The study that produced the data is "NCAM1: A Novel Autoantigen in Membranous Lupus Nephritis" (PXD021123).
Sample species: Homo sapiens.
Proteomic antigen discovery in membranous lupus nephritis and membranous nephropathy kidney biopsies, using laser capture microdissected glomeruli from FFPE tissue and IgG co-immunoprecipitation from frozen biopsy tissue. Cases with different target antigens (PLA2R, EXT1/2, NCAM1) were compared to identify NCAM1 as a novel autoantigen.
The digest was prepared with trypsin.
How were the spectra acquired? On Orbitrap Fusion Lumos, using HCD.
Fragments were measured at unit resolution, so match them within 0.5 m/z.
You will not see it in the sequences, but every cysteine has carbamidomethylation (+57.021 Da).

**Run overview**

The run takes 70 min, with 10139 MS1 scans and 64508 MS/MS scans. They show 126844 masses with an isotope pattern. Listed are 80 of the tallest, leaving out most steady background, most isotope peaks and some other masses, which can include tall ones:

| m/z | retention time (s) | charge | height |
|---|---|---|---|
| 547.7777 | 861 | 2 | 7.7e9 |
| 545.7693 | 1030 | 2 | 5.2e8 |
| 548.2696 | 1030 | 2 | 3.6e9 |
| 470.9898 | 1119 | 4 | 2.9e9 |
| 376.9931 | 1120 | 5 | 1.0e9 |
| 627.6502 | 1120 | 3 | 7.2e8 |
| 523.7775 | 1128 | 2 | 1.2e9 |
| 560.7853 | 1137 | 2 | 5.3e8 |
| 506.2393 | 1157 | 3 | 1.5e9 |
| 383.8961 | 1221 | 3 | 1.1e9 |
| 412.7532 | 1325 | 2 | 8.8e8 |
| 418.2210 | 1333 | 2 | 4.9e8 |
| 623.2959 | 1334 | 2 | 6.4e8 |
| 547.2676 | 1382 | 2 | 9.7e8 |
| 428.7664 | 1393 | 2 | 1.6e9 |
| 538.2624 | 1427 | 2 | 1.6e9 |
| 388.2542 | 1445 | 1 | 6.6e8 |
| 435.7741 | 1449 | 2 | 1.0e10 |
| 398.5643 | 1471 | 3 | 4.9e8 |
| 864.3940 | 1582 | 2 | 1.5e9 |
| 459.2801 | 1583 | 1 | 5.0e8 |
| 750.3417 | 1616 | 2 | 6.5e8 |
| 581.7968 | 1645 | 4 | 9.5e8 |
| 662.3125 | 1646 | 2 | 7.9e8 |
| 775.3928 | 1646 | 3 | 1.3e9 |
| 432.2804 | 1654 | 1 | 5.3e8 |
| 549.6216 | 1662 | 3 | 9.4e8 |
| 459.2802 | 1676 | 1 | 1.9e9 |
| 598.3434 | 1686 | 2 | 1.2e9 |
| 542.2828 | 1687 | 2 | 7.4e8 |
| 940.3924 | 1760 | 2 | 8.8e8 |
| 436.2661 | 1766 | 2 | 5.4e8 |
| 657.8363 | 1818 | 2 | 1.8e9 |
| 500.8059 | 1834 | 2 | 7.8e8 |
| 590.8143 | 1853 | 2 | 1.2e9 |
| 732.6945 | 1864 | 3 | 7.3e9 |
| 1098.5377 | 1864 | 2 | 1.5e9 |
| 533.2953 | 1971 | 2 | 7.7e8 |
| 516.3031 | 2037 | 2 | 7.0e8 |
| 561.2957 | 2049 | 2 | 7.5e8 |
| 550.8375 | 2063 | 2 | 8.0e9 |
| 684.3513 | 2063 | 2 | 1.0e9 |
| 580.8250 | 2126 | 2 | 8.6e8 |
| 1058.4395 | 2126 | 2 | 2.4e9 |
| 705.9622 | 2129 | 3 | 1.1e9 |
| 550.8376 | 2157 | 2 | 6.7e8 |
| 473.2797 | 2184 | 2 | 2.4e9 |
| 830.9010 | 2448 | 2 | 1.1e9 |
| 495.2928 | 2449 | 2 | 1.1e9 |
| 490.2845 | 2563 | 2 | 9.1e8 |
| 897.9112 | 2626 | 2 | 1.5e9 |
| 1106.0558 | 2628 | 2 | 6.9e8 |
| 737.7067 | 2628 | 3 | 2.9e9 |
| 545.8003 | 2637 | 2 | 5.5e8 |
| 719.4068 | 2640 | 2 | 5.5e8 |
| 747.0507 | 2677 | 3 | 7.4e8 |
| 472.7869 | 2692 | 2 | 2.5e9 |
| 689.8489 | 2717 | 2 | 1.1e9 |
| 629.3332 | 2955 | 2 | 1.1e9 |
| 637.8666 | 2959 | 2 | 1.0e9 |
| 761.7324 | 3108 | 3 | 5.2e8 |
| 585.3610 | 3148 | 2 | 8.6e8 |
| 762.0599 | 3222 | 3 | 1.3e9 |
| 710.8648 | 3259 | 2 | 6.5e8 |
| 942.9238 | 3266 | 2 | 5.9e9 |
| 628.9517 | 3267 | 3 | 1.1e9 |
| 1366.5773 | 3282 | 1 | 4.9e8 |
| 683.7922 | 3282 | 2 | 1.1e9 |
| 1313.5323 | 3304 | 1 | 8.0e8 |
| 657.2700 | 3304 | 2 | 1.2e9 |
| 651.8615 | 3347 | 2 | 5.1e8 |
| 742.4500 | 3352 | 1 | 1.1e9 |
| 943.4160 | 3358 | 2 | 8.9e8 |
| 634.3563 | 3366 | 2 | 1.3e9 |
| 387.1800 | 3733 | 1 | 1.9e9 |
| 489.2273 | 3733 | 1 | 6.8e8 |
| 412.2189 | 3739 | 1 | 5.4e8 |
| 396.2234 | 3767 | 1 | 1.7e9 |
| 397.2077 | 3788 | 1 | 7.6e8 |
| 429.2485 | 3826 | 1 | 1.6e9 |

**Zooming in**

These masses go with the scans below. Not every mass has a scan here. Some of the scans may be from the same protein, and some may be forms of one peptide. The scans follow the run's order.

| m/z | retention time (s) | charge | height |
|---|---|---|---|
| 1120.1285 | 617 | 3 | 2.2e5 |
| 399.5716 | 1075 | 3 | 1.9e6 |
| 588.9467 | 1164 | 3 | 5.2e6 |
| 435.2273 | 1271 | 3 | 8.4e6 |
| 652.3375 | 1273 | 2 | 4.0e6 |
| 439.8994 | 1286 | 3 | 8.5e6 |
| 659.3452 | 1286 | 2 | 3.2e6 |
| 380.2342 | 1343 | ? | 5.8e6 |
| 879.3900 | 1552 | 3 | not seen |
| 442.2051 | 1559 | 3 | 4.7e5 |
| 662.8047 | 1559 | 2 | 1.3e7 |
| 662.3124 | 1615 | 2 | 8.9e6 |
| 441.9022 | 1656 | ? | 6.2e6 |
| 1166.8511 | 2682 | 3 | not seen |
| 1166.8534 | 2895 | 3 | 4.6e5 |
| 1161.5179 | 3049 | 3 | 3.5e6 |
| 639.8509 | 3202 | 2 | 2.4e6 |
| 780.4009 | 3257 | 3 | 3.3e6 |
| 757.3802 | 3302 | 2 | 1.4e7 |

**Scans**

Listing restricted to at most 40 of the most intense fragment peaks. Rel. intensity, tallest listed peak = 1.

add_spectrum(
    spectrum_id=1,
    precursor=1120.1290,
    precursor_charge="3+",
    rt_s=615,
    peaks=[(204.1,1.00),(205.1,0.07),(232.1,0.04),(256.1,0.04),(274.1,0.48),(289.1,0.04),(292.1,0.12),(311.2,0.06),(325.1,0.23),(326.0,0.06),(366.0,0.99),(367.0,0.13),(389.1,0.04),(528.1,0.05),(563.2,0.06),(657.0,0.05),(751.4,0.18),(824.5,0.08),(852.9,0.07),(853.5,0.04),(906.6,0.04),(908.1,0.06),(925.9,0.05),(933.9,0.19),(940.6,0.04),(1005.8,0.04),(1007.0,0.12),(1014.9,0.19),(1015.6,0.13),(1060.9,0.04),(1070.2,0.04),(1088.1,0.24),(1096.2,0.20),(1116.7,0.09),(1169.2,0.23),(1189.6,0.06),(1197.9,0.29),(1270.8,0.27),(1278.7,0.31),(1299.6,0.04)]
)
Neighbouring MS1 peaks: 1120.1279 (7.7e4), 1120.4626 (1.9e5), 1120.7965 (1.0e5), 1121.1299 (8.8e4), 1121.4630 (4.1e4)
Peaks accounted for:
366.0 → y6++
292.1 → b3
204.1 → b4++
325.1 → b6++
1299.6 → b12
274.1 → b3-H2O
389.1 → b4-NH3
Sequences that fit:
  GFSNSRFEDGDSSGFWRESSNDCEDNPTR isolated at M+3	low, 45%

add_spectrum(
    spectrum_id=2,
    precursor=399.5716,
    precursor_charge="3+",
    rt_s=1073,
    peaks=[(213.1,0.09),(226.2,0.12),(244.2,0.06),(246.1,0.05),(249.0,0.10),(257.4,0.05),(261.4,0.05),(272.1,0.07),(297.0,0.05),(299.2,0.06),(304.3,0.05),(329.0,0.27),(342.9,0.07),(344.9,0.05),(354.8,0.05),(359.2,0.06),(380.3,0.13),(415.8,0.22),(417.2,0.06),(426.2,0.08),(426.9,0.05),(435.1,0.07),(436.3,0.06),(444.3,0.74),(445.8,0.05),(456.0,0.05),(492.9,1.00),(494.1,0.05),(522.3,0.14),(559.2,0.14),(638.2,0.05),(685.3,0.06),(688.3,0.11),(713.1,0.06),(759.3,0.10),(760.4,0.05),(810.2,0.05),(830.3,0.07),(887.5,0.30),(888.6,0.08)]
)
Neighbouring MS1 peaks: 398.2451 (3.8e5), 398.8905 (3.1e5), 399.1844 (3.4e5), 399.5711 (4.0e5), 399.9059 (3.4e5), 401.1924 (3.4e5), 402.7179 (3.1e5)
Peaks accounted for:
304.3 → y2
417.2 → y3
559.2 → y4
688.3 → y5
344.9 → y5++
759.3 → y6
380.3 → y6++
830.3 → y7
415.8 → y7++
887.5 → y8
444.3 → y8++
492.9 → y9++
329.0 → y9+++
213.1 → b2
638.2 → b7
246.1 → b6-H2O++
760.4 → y6 M+1
888.6 → y8 M+1
Sequences that fit:
  VIPGAAEK(me)IER	high, 90%

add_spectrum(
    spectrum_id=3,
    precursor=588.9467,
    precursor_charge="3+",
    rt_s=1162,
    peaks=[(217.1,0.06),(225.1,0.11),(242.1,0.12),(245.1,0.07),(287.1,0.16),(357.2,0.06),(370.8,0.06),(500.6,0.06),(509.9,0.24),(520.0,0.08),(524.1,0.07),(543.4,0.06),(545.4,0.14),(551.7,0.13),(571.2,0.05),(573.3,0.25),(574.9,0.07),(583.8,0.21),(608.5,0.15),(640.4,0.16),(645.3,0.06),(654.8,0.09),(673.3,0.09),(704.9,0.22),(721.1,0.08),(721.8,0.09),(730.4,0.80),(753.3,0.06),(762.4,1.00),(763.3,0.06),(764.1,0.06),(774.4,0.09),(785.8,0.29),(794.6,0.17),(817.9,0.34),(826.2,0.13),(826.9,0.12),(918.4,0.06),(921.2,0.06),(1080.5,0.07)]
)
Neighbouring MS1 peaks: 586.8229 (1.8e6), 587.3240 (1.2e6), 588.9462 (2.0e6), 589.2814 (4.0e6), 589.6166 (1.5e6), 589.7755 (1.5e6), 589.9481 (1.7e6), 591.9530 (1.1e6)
Peaks accounted for:
520.0 → y8++
583.8 → y9++
640.4 → y10++
704.9 → y11++
762.4 → y12++
826.2 → y13++
551.7 → y13+++
242.1 → b2
357.2 → b3
574.9 → y9-H2O++
753.3 → y12-H2O++
225.1 → b2-NH3
Sequences that fit:
  LQDEIQNM(ox)K(me)EEMAR	very low, 20%
  LQDEIQNM(ox)KE(me)EMAR	very low, 5%
  LQDEIQNM(ox)KEE(me)MAR	very low, 5%

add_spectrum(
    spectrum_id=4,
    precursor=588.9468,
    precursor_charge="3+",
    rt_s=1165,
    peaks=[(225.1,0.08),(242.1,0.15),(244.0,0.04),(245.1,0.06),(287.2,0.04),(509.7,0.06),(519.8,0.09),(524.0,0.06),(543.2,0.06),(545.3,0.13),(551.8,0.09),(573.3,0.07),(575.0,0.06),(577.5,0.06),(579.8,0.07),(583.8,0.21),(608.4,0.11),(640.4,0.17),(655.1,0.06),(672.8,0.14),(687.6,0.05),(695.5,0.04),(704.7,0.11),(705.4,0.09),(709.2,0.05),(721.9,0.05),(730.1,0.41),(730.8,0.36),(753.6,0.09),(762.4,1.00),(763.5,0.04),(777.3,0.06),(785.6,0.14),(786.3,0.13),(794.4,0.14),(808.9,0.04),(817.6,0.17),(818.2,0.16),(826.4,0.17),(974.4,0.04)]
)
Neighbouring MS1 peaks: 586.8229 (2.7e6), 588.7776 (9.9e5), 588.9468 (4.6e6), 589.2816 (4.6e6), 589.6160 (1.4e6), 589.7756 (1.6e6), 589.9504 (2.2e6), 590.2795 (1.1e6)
Peaks accounted for:
777.3 → y6
519.8 → y8++
583.8 → y9++
640.4 → y10++
704.7 → y11++
762.4 → y12++
826.4 → y13++
242.1 → b2
817.6 → y13-H2O++
225.1 → b2-NH3
709.2 → b6-H2O
Sequences that fit:
  LQDEIQNM(ox)K(me)EEMAR	low, 60%
  LQDEIQNM(ox)KE(me)EMAR	very low, 20%
  LQDEIQNM(ox)KEE(me)MAR	very low, 5%

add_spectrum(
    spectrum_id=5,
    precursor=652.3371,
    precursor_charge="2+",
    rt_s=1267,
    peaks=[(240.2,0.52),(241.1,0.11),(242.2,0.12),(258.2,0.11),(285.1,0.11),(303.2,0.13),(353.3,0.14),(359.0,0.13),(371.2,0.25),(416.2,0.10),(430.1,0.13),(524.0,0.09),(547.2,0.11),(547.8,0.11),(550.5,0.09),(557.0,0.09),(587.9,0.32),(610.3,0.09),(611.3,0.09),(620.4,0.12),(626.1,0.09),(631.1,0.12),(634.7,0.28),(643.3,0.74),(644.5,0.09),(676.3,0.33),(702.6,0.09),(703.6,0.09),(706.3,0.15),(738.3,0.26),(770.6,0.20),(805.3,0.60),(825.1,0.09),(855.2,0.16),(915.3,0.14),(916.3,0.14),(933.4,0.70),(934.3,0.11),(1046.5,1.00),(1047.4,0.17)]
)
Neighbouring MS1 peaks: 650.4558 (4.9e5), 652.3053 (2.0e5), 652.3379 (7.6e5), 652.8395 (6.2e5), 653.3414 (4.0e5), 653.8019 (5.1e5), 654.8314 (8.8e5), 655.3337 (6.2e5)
Peaks accounted for:
303.2 → y2
416.2 → y3
547.2 → y4
676.3 → y5
805.3 → y6
933.4 → y7
1046.5 → y8
524.0 → y8++
587.9 → y9++
258.2 → b2
371.2 → b3
285.1 → y2-H2O
240.2 → b2-H2O
353.3 → b3-H2O
610.3 → b5-H2O
643.3 → precursor-H2O++
934.3 → y7 M+1
1047.4 → y8 M+1
Sequences that fit:
  EKLQEEMLQR	very high, 99%

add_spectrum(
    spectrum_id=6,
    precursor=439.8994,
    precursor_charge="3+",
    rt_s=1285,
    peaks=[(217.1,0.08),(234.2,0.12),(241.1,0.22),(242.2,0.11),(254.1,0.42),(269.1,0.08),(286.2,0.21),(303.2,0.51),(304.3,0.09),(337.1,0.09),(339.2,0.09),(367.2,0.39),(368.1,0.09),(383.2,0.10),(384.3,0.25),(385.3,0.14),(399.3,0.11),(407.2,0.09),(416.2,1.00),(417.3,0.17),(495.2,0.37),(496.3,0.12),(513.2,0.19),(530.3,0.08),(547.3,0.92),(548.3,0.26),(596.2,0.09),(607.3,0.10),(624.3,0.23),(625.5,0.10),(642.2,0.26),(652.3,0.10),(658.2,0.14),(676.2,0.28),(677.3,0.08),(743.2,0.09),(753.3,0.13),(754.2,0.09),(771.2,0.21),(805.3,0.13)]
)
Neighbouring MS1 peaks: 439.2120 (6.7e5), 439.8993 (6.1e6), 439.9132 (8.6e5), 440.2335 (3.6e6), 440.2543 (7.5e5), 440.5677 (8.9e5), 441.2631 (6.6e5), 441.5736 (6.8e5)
Against scan 5, this peptide measures about 14.02 Da heavier. The peaks in common include scan 5's y2, y3, y4, y5 and y6.
Peaks accounted for:
303.2 → y2
416.2 → y3
547.3 → y4
676.2 → y5
805.3 → y6
513.2 → b4
642.2 → b5
771.2 → b6
530.3 → y4-NH3
254.1 → b2-H2O
367.2 → b3-H2O
495.2 → b4-H2O
624.3 → b5-H2O
753.3 → b6-H2O
368.1 → b3-H2O M+1
417.3 → y3 M+1
496.3 → b4-H2O M+1
548.3 → y4 M+1
677.3 → y5 M+1
Sequences that fit:
  EK(me)LQEEMLQR	moderate, 70%
  E(me)KLQEEMLQR	very low, 20%

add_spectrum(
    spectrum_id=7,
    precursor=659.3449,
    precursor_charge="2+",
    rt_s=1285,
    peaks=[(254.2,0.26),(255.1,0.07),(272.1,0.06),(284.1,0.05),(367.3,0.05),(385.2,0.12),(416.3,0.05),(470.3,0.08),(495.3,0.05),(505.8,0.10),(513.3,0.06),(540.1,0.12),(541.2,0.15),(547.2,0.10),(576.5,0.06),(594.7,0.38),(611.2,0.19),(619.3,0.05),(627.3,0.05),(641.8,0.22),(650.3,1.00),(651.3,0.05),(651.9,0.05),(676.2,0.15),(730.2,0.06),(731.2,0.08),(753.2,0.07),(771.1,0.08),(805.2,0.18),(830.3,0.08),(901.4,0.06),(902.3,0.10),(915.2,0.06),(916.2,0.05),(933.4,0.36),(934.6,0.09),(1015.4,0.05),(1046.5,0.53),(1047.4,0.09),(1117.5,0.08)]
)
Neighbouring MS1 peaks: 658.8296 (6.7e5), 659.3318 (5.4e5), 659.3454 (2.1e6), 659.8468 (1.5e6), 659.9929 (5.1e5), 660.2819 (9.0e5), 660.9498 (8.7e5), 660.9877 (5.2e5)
Relative to scan 5, the neutral mass is about 14.02 Da heavier. Shared peaks include that scan's y3, y4, y5, y6, y7 and y8. Moved by the same mass, divided by the ion's charge: scan 5's b2 to 272.1, b3 to 385.2, y9++ to 594.7.
Peaks accounted for:
416.3 → y3
547.2 → y4
676.2 → y5
805.2 → y6
933.4 → y7
1046.5 → y8
594.7 → y9++
272.1 → b2
385.2 → b3
513.3 → b4
902.3 → b7
1015.4 → b8
254.2 → b2-H2O
367.3 → b3-H2O
495.3 → b4-H2O
753.2 → b6-H2O
650.3 → precursor-H2O++
934.6 → y7 M+1
1047.4 → y8 M+1
Sequences that fit:
  EK(me)LQEEMLQR	high, 85%

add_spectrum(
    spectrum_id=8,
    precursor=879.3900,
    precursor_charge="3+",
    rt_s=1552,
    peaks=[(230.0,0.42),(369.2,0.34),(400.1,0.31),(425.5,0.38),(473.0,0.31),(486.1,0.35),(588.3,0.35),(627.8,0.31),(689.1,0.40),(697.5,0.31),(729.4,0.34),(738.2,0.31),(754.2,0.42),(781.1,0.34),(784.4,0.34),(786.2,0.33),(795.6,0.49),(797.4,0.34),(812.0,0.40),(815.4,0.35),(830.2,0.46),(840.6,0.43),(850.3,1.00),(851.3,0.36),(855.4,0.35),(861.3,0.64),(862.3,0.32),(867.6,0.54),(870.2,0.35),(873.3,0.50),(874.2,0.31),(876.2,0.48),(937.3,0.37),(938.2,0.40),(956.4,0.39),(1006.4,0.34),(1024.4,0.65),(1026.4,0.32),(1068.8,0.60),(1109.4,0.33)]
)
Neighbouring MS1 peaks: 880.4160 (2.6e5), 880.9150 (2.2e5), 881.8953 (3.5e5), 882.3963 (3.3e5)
Peaks accounted for:
850.3 → y8
937.3 → y9
1024.4 → y10
840.6 → y16++
876.2 → y17++
588.3 → b6
956.4 → b10
627.8 → b13++
873.3 → precursor-H2O+++
851.3 → y8 M+1
Sequences that fit:
  AAQTESPAEAPSLTQESSP(ox)GSMDGDR isolated at M+1	moderate, 70%
  AAQTESPAEAPSLTQESSPGSM(ox)DGDR isolated at M+1	very low, 20%

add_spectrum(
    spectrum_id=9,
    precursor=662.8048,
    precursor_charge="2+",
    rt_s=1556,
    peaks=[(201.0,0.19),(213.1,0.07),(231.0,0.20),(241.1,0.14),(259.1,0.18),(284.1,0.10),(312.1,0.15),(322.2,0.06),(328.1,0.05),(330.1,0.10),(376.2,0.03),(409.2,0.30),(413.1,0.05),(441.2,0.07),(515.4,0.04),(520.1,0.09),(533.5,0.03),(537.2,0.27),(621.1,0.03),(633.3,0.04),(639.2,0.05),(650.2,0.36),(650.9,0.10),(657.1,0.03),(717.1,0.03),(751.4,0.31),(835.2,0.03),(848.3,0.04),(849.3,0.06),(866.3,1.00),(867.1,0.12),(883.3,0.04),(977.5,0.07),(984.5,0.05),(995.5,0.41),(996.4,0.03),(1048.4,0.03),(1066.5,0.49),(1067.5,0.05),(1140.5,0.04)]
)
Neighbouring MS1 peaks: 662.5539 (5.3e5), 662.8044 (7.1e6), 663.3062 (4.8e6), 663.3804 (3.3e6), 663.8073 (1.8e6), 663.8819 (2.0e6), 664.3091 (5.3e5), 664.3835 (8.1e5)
Peaks accounted for:
322.2 → y2
409.2 → y3
537.2 → y4
650.2 → y5
751.4 → y6
376.2 → y6++
866.3 → y7
995.5 → y8
1066.5 → y9
259.1 → b2
330.1 → b3
633.3 → y5-NH3
848.3 → y7-H2O
849.3 → y7-NH3
977.5 → y8-H2O
1048.4 → y9-H2O
241.1 → b2-H2O
312.1 → b3-H2O
441.2 → b4-H2O
657.1 → b6-H2O
231.0 → a2
867.1 → y7 M+1
996.4 → y8 M+1
1067.5 → y9 M+1
Sequences that fit:
  EEAEN(deam)TLQSFR	high, 90%

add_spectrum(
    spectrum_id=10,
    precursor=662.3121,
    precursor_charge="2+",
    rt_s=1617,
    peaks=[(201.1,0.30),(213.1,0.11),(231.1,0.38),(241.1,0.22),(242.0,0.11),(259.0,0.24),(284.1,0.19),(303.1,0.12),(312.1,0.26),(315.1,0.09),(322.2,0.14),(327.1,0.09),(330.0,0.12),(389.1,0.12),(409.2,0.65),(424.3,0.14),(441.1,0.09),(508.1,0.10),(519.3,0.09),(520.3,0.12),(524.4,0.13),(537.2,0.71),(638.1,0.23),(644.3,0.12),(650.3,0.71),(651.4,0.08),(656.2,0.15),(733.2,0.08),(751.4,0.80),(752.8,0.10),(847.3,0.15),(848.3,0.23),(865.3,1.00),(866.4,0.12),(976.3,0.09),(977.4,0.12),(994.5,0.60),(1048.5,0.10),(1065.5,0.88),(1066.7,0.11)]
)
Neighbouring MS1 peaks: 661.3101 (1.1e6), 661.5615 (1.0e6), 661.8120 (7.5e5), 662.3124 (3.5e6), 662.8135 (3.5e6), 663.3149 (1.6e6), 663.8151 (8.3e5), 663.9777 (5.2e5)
Against scan 9, the neutral mass is about 0.99 Da lighter. Recurring here: scan 9's b2, b3, y2, y3, y4, y5 and y6.
Peaks accounted for:
322.2 → y2
409.2 → y3
537.2 → y4
650.3 → y5
751.4 → y6
865.3 → y7
994.5 → y8
1065.5 → y9
259.0 → b2
330.0 → b3
519.3 → y4-H2O
520.3 → y4-NH3
733.2 → y6-H2O
424.3 → y7-H2O++
977.4 → y8-NH3
1048.5 → y9-NH3
524.4 → y9-H2O++
241.1 → b2-H2O
312.1 → b3-H2O
441.1 → b4-H2O
656.2 → b6-H2O
231.1 → a2
651.4 → y5 M+1
866.4 → y7 M+1
Sequences that fit:
  EEAENTLQSFR	very high, 99%

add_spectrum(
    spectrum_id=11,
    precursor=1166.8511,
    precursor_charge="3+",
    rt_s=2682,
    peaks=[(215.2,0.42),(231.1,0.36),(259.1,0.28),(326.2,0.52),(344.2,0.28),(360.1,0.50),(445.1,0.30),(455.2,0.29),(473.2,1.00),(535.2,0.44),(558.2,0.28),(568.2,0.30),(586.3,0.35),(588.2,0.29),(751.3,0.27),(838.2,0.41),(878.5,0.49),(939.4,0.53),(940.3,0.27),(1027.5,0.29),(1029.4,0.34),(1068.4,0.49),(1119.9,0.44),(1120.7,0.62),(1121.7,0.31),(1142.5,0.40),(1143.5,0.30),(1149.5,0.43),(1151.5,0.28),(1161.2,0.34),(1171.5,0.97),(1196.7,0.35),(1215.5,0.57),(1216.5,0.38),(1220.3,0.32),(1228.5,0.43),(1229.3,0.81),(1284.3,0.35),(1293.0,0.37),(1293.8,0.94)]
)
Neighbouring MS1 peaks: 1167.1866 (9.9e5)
Peaks accounted for:
535.2 → y4
751.3 → y6
838.2 → y7
939.4 → y8
1068.4 → y9
1171.5 → y20++
1228.5 → y21++
1293.0 → y22++
215.2 → b2
344.2 → b3
473.2 → b4
586.3 → b5
259.1 → y2-NH3
455.2 → b4-H2O
568.2 → b5-H2O
558.2 → a5
1142.5 → y19++ or b20++
1215.5 → b11 or y10
940.3 → y8 M+1
Sequences that fit:
  LTEELQTVEN(deam)GYHDNPTLEVM(ox)ETSSEMQEK	low, 60%
  LTEELQTVENGYHDN(deam)PTLEVM(ox)ETSSEMQEK	very low, 20%

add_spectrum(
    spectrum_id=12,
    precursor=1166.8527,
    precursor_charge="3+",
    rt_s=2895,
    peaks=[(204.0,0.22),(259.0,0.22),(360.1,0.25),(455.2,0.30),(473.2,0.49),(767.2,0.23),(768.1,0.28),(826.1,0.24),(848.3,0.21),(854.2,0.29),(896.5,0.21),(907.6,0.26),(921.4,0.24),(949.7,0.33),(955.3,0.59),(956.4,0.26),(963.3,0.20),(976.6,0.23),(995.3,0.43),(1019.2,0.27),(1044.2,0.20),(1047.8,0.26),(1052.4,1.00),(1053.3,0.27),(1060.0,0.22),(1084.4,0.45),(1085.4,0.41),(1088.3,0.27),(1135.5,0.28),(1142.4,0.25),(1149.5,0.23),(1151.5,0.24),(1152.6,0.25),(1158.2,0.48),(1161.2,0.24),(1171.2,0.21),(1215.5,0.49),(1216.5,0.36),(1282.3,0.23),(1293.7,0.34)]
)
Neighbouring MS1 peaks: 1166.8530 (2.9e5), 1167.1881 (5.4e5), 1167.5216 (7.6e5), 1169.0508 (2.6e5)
Peaks accounted for:
767.2 → y6
854.2 → y7
955.3 → y8
1084.4 → y9
1171.2 → y20++
473.2 → b4
1158.2 → b10
921.4 → b16++
259.0 → y2-NH3
455.2 → b4-H2O
896.5 → b8-H2O
963.3 → b17-H2O++ or b17-NH3++
1142.4 → y19++ or b20++
1215.5 → y10 or b11
956.4 → y8 M+1
Sequences that fit:
  LTEELQTVEN(deam)GYHDNPTLEVMETSSEM(ox)QEK	moderate, 75%
  LTEELQTVENGYHDN(deam)PTLEVMETSSEM(ox)QEK	very low, 10%

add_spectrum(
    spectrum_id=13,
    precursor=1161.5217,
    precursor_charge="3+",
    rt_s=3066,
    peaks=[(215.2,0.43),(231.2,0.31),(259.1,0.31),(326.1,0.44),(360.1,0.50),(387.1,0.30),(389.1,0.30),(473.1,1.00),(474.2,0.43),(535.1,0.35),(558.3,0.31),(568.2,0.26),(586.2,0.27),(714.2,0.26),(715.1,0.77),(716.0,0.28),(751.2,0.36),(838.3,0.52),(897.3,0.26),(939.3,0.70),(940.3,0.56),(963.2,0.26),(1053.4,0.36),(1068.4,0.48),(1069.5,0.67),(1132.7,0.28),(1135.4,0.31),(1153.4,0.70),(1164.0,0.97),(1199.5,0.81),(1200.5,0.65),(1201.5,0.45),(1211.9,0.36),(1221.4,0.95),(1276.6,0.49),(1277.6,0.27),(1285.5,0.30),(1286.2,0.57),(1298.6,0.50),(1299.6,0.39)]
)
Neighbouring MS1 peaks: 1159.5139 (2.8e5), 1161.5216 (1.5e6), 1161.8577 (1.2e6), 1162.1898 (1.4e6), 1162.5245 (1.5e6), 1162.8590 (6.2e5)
Peaks accounted for:
535.1 → y4
751.2 → y6
838.3 → y7
939.3 → y8
1068.4 → y9
1199.5 → y10
1298.6 → y11
1053.4 → y18++
1135.4 → y19++
1164.0 → y20++
1285.5 → y22++
215.2 → b2
473.1 → b4
586.2 → b5
326.1 → b3-H2O
568.2 → b5-H2O
897.3 → b8-NH3
714.2 → b6 or y12++
963.2 → b17-H2O++ or b17-NH3++
474.2 → b4 M+1
1200.5 → y10 M+1
1299.6 → y11 M+1
Sequences that fit:
  LTEELQTVENGYHDN(deam)PTLEVMETSSEMQEK	low, 55%
  LTEELQTVEN(deam)GYHDNPTLEVMETSSEMQEK	very low, 35%

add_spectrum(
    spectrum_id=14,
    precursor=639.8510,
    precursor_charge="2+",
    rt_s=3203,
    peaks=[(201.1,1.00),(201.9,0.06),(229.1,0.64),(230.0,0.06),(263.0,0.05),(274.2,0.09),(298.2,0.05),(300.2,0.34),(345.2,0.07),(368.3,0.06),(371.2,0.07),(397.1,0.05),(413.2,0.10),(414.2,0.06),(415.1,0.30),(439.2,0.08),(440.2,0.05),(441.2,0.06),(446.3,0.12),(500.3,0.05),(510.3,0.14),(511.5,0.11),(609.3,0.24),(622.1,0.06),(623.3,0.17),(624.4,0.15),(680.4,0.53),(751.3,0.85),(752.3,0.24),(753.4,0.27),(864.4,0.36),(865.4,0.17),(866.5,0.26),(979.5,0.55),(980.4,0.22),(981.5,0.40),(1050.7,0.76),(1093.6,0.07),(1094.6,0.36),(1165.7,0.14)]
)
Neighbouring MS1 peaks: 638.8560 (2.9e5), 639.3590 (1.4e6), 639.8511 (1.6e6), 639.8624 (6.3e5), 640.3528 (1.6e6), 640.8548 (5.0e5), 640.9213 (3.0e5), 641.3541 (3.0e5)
Peaks accounted for: -
Sequences that fit: no peptide assigned

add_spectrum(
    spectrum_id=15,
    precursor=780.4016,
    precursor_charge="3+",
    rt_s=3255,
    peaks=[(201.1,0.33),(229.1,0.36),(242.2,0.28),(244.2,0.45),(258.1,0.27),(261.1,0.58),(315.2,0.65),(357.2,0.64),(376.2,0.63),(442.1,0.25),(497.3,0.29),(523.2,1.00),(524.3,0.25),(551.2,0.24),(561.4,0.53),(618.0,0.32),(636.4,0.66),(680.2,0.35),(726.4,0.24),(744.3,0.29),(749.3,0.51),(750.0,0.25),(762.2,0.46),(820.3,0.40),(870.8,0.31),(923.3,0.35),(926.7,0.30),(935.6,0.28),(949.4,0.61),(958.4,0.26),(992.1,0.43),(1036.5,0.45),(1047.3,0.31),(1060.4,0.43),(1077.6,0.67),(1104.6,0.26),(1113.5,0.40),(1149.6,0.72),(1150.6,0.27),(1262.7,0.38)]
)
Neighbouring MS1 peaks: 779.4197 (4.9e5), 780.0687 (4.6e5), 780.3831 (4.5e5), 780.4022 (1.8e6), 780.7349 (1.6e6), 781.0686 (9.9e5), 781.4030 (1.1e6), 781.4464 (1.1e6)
Peaks accounted for:
261.1 → y2
376.2 → y3
523.2 → y4
636.4 → y5
820.3 → y7
949.4 → y8
1077.6 → y9
870.8 → y15++
935.6 → y16++
992.1 → y17++
1113.5 → y19++
229.1 → b2
357.2 → b3
1036.5 → b9
1149.6 → b10
1262.7 → b11
1104.6 → y19-H2O++
201.1 → a2
524.3 → y4 M+1
1150.6 → b10 M+1
Sequences that fit:
  IDQLEGDHQLIQEALIFDNK	very high, 99%

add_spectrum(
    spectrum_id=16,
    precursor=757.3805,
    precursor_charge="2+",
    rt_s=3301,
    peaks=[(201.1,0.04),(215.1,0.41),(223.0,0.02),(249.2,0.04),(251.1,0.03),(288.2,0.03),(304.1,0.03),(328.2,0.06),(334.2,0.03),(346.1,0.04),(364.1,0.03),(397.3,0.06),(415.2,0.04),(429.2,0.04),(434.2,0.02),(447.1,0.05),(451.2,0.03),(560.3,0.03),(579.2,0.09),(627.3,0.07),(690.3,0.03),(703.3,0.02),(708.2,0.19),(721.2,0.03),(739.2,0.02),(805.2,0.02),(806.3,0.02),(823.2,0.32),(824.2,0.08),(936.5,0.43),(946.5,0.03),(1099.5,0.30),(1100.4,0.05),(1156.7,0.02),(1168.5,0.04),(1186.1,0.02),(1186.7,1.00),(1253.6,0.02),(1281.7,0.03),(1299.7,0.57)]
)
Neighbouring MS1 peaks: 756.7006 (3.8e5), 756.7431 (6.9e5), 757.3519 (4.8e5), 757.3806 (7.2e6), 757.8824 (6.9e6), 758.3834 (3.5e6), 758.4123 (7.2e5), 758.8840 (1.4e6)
Peaks accounted for:
304.1 → y2
451.2 → y3
579.2 → y4
708.2 → y5
823.2 → y6
936.5 → y7
1099.5 → y8
1186.7 → y9
1299.7 → y10
215.1 → b2
328.2 → b3
415.2 → b4
434.2 → y3-NH3
690.3 → y5-H2O
805.2 → y6-H2O
1168.5 → y9-H2O
1281.7 → y10-H2O
397.3 → b4-H2O
560.3 → b5-H2O
824.2 → y6 M+1
1100.4 → y8 M+1
Sequences that fit:
  TIISYIDEQFER	very high, 99%

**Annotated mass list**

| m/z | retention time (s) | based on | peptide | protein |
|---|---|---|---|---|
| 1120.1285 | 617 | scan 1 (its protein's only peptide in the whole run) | GFSNSRFEDGDSSGFWRESSNDCEDNPTR isolated at M+3 (only a guess) | DDX4, if the peptide is right (rests on one peptide) |
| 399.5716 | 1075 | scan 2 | VIPGAAEK(me)IER | SEPTIN2 |
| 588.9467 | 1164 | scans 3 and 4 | LQDEIQNM(ox)K(me)EEMAR (site uncertain) | VIM |
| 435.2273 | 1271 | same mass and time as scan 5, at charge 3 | EKLQEEMLQR | VIM |
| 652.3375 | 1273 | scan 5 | EKLQEEMLQR | VIM |
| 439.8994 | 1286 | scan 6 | EK(me)LQEEMLQR (site uncertain) | VIM |
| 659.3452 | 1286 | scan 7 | EK(me)LQEEMLQR | VIM |
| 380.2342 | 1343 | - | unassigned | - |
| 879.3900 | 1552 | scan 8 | AAQTESPAEAPSLTQESSP(ox)GSMDGDR isolated at M+1 (site uncertain) | KANK3 |
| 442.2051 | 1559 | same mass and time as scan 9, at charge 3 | EEAEN(deam)TLQSFR | VIM |
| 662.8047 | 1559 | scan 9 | EEAEN(deam)TLQSFR | VIM |
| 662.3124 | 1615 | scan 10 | EEAENTLQSFR | VIM |
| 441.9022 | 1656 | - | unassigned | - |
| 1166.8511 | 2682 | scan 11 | LTEELQTVEN(deam)GYHDNPTLEVM(ox)ETSSEMQEK (uncertain) | PODXL, if the peptide is right |
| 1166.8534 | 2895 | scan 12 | LTEELQTVEN(deam)GYHDNPTLEVMETSSEM(ox)QEK (site uncertain) | PODXL |
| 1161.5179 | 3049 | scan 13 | LTEELQTVENGYHDN(deam)PTLEVMETSSEMQEK (site uncertain) | PODXL |
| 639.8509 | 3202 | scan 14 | unassigned | - |
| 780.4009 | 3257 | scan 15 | IDQLEGDHQLIQEALIFDNK | ACTN1 |
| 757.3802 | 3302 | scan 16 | TIISYIDEQFER | SEPTIN2 |

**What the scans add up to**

- Scans 2 and 16: 2 peptides of Septin-2 (SEPTIN2, Q15019). These scans cover residues 67-77 and 117-128 of its 361 residues.
- Scans 4, 5, 6, 7, 9 and 10: 3 peptides of Vimentin (VIM, P08670). These scans cover residues 187-207 and 365-378 of its 466 residues. Scan 3 may belong here too.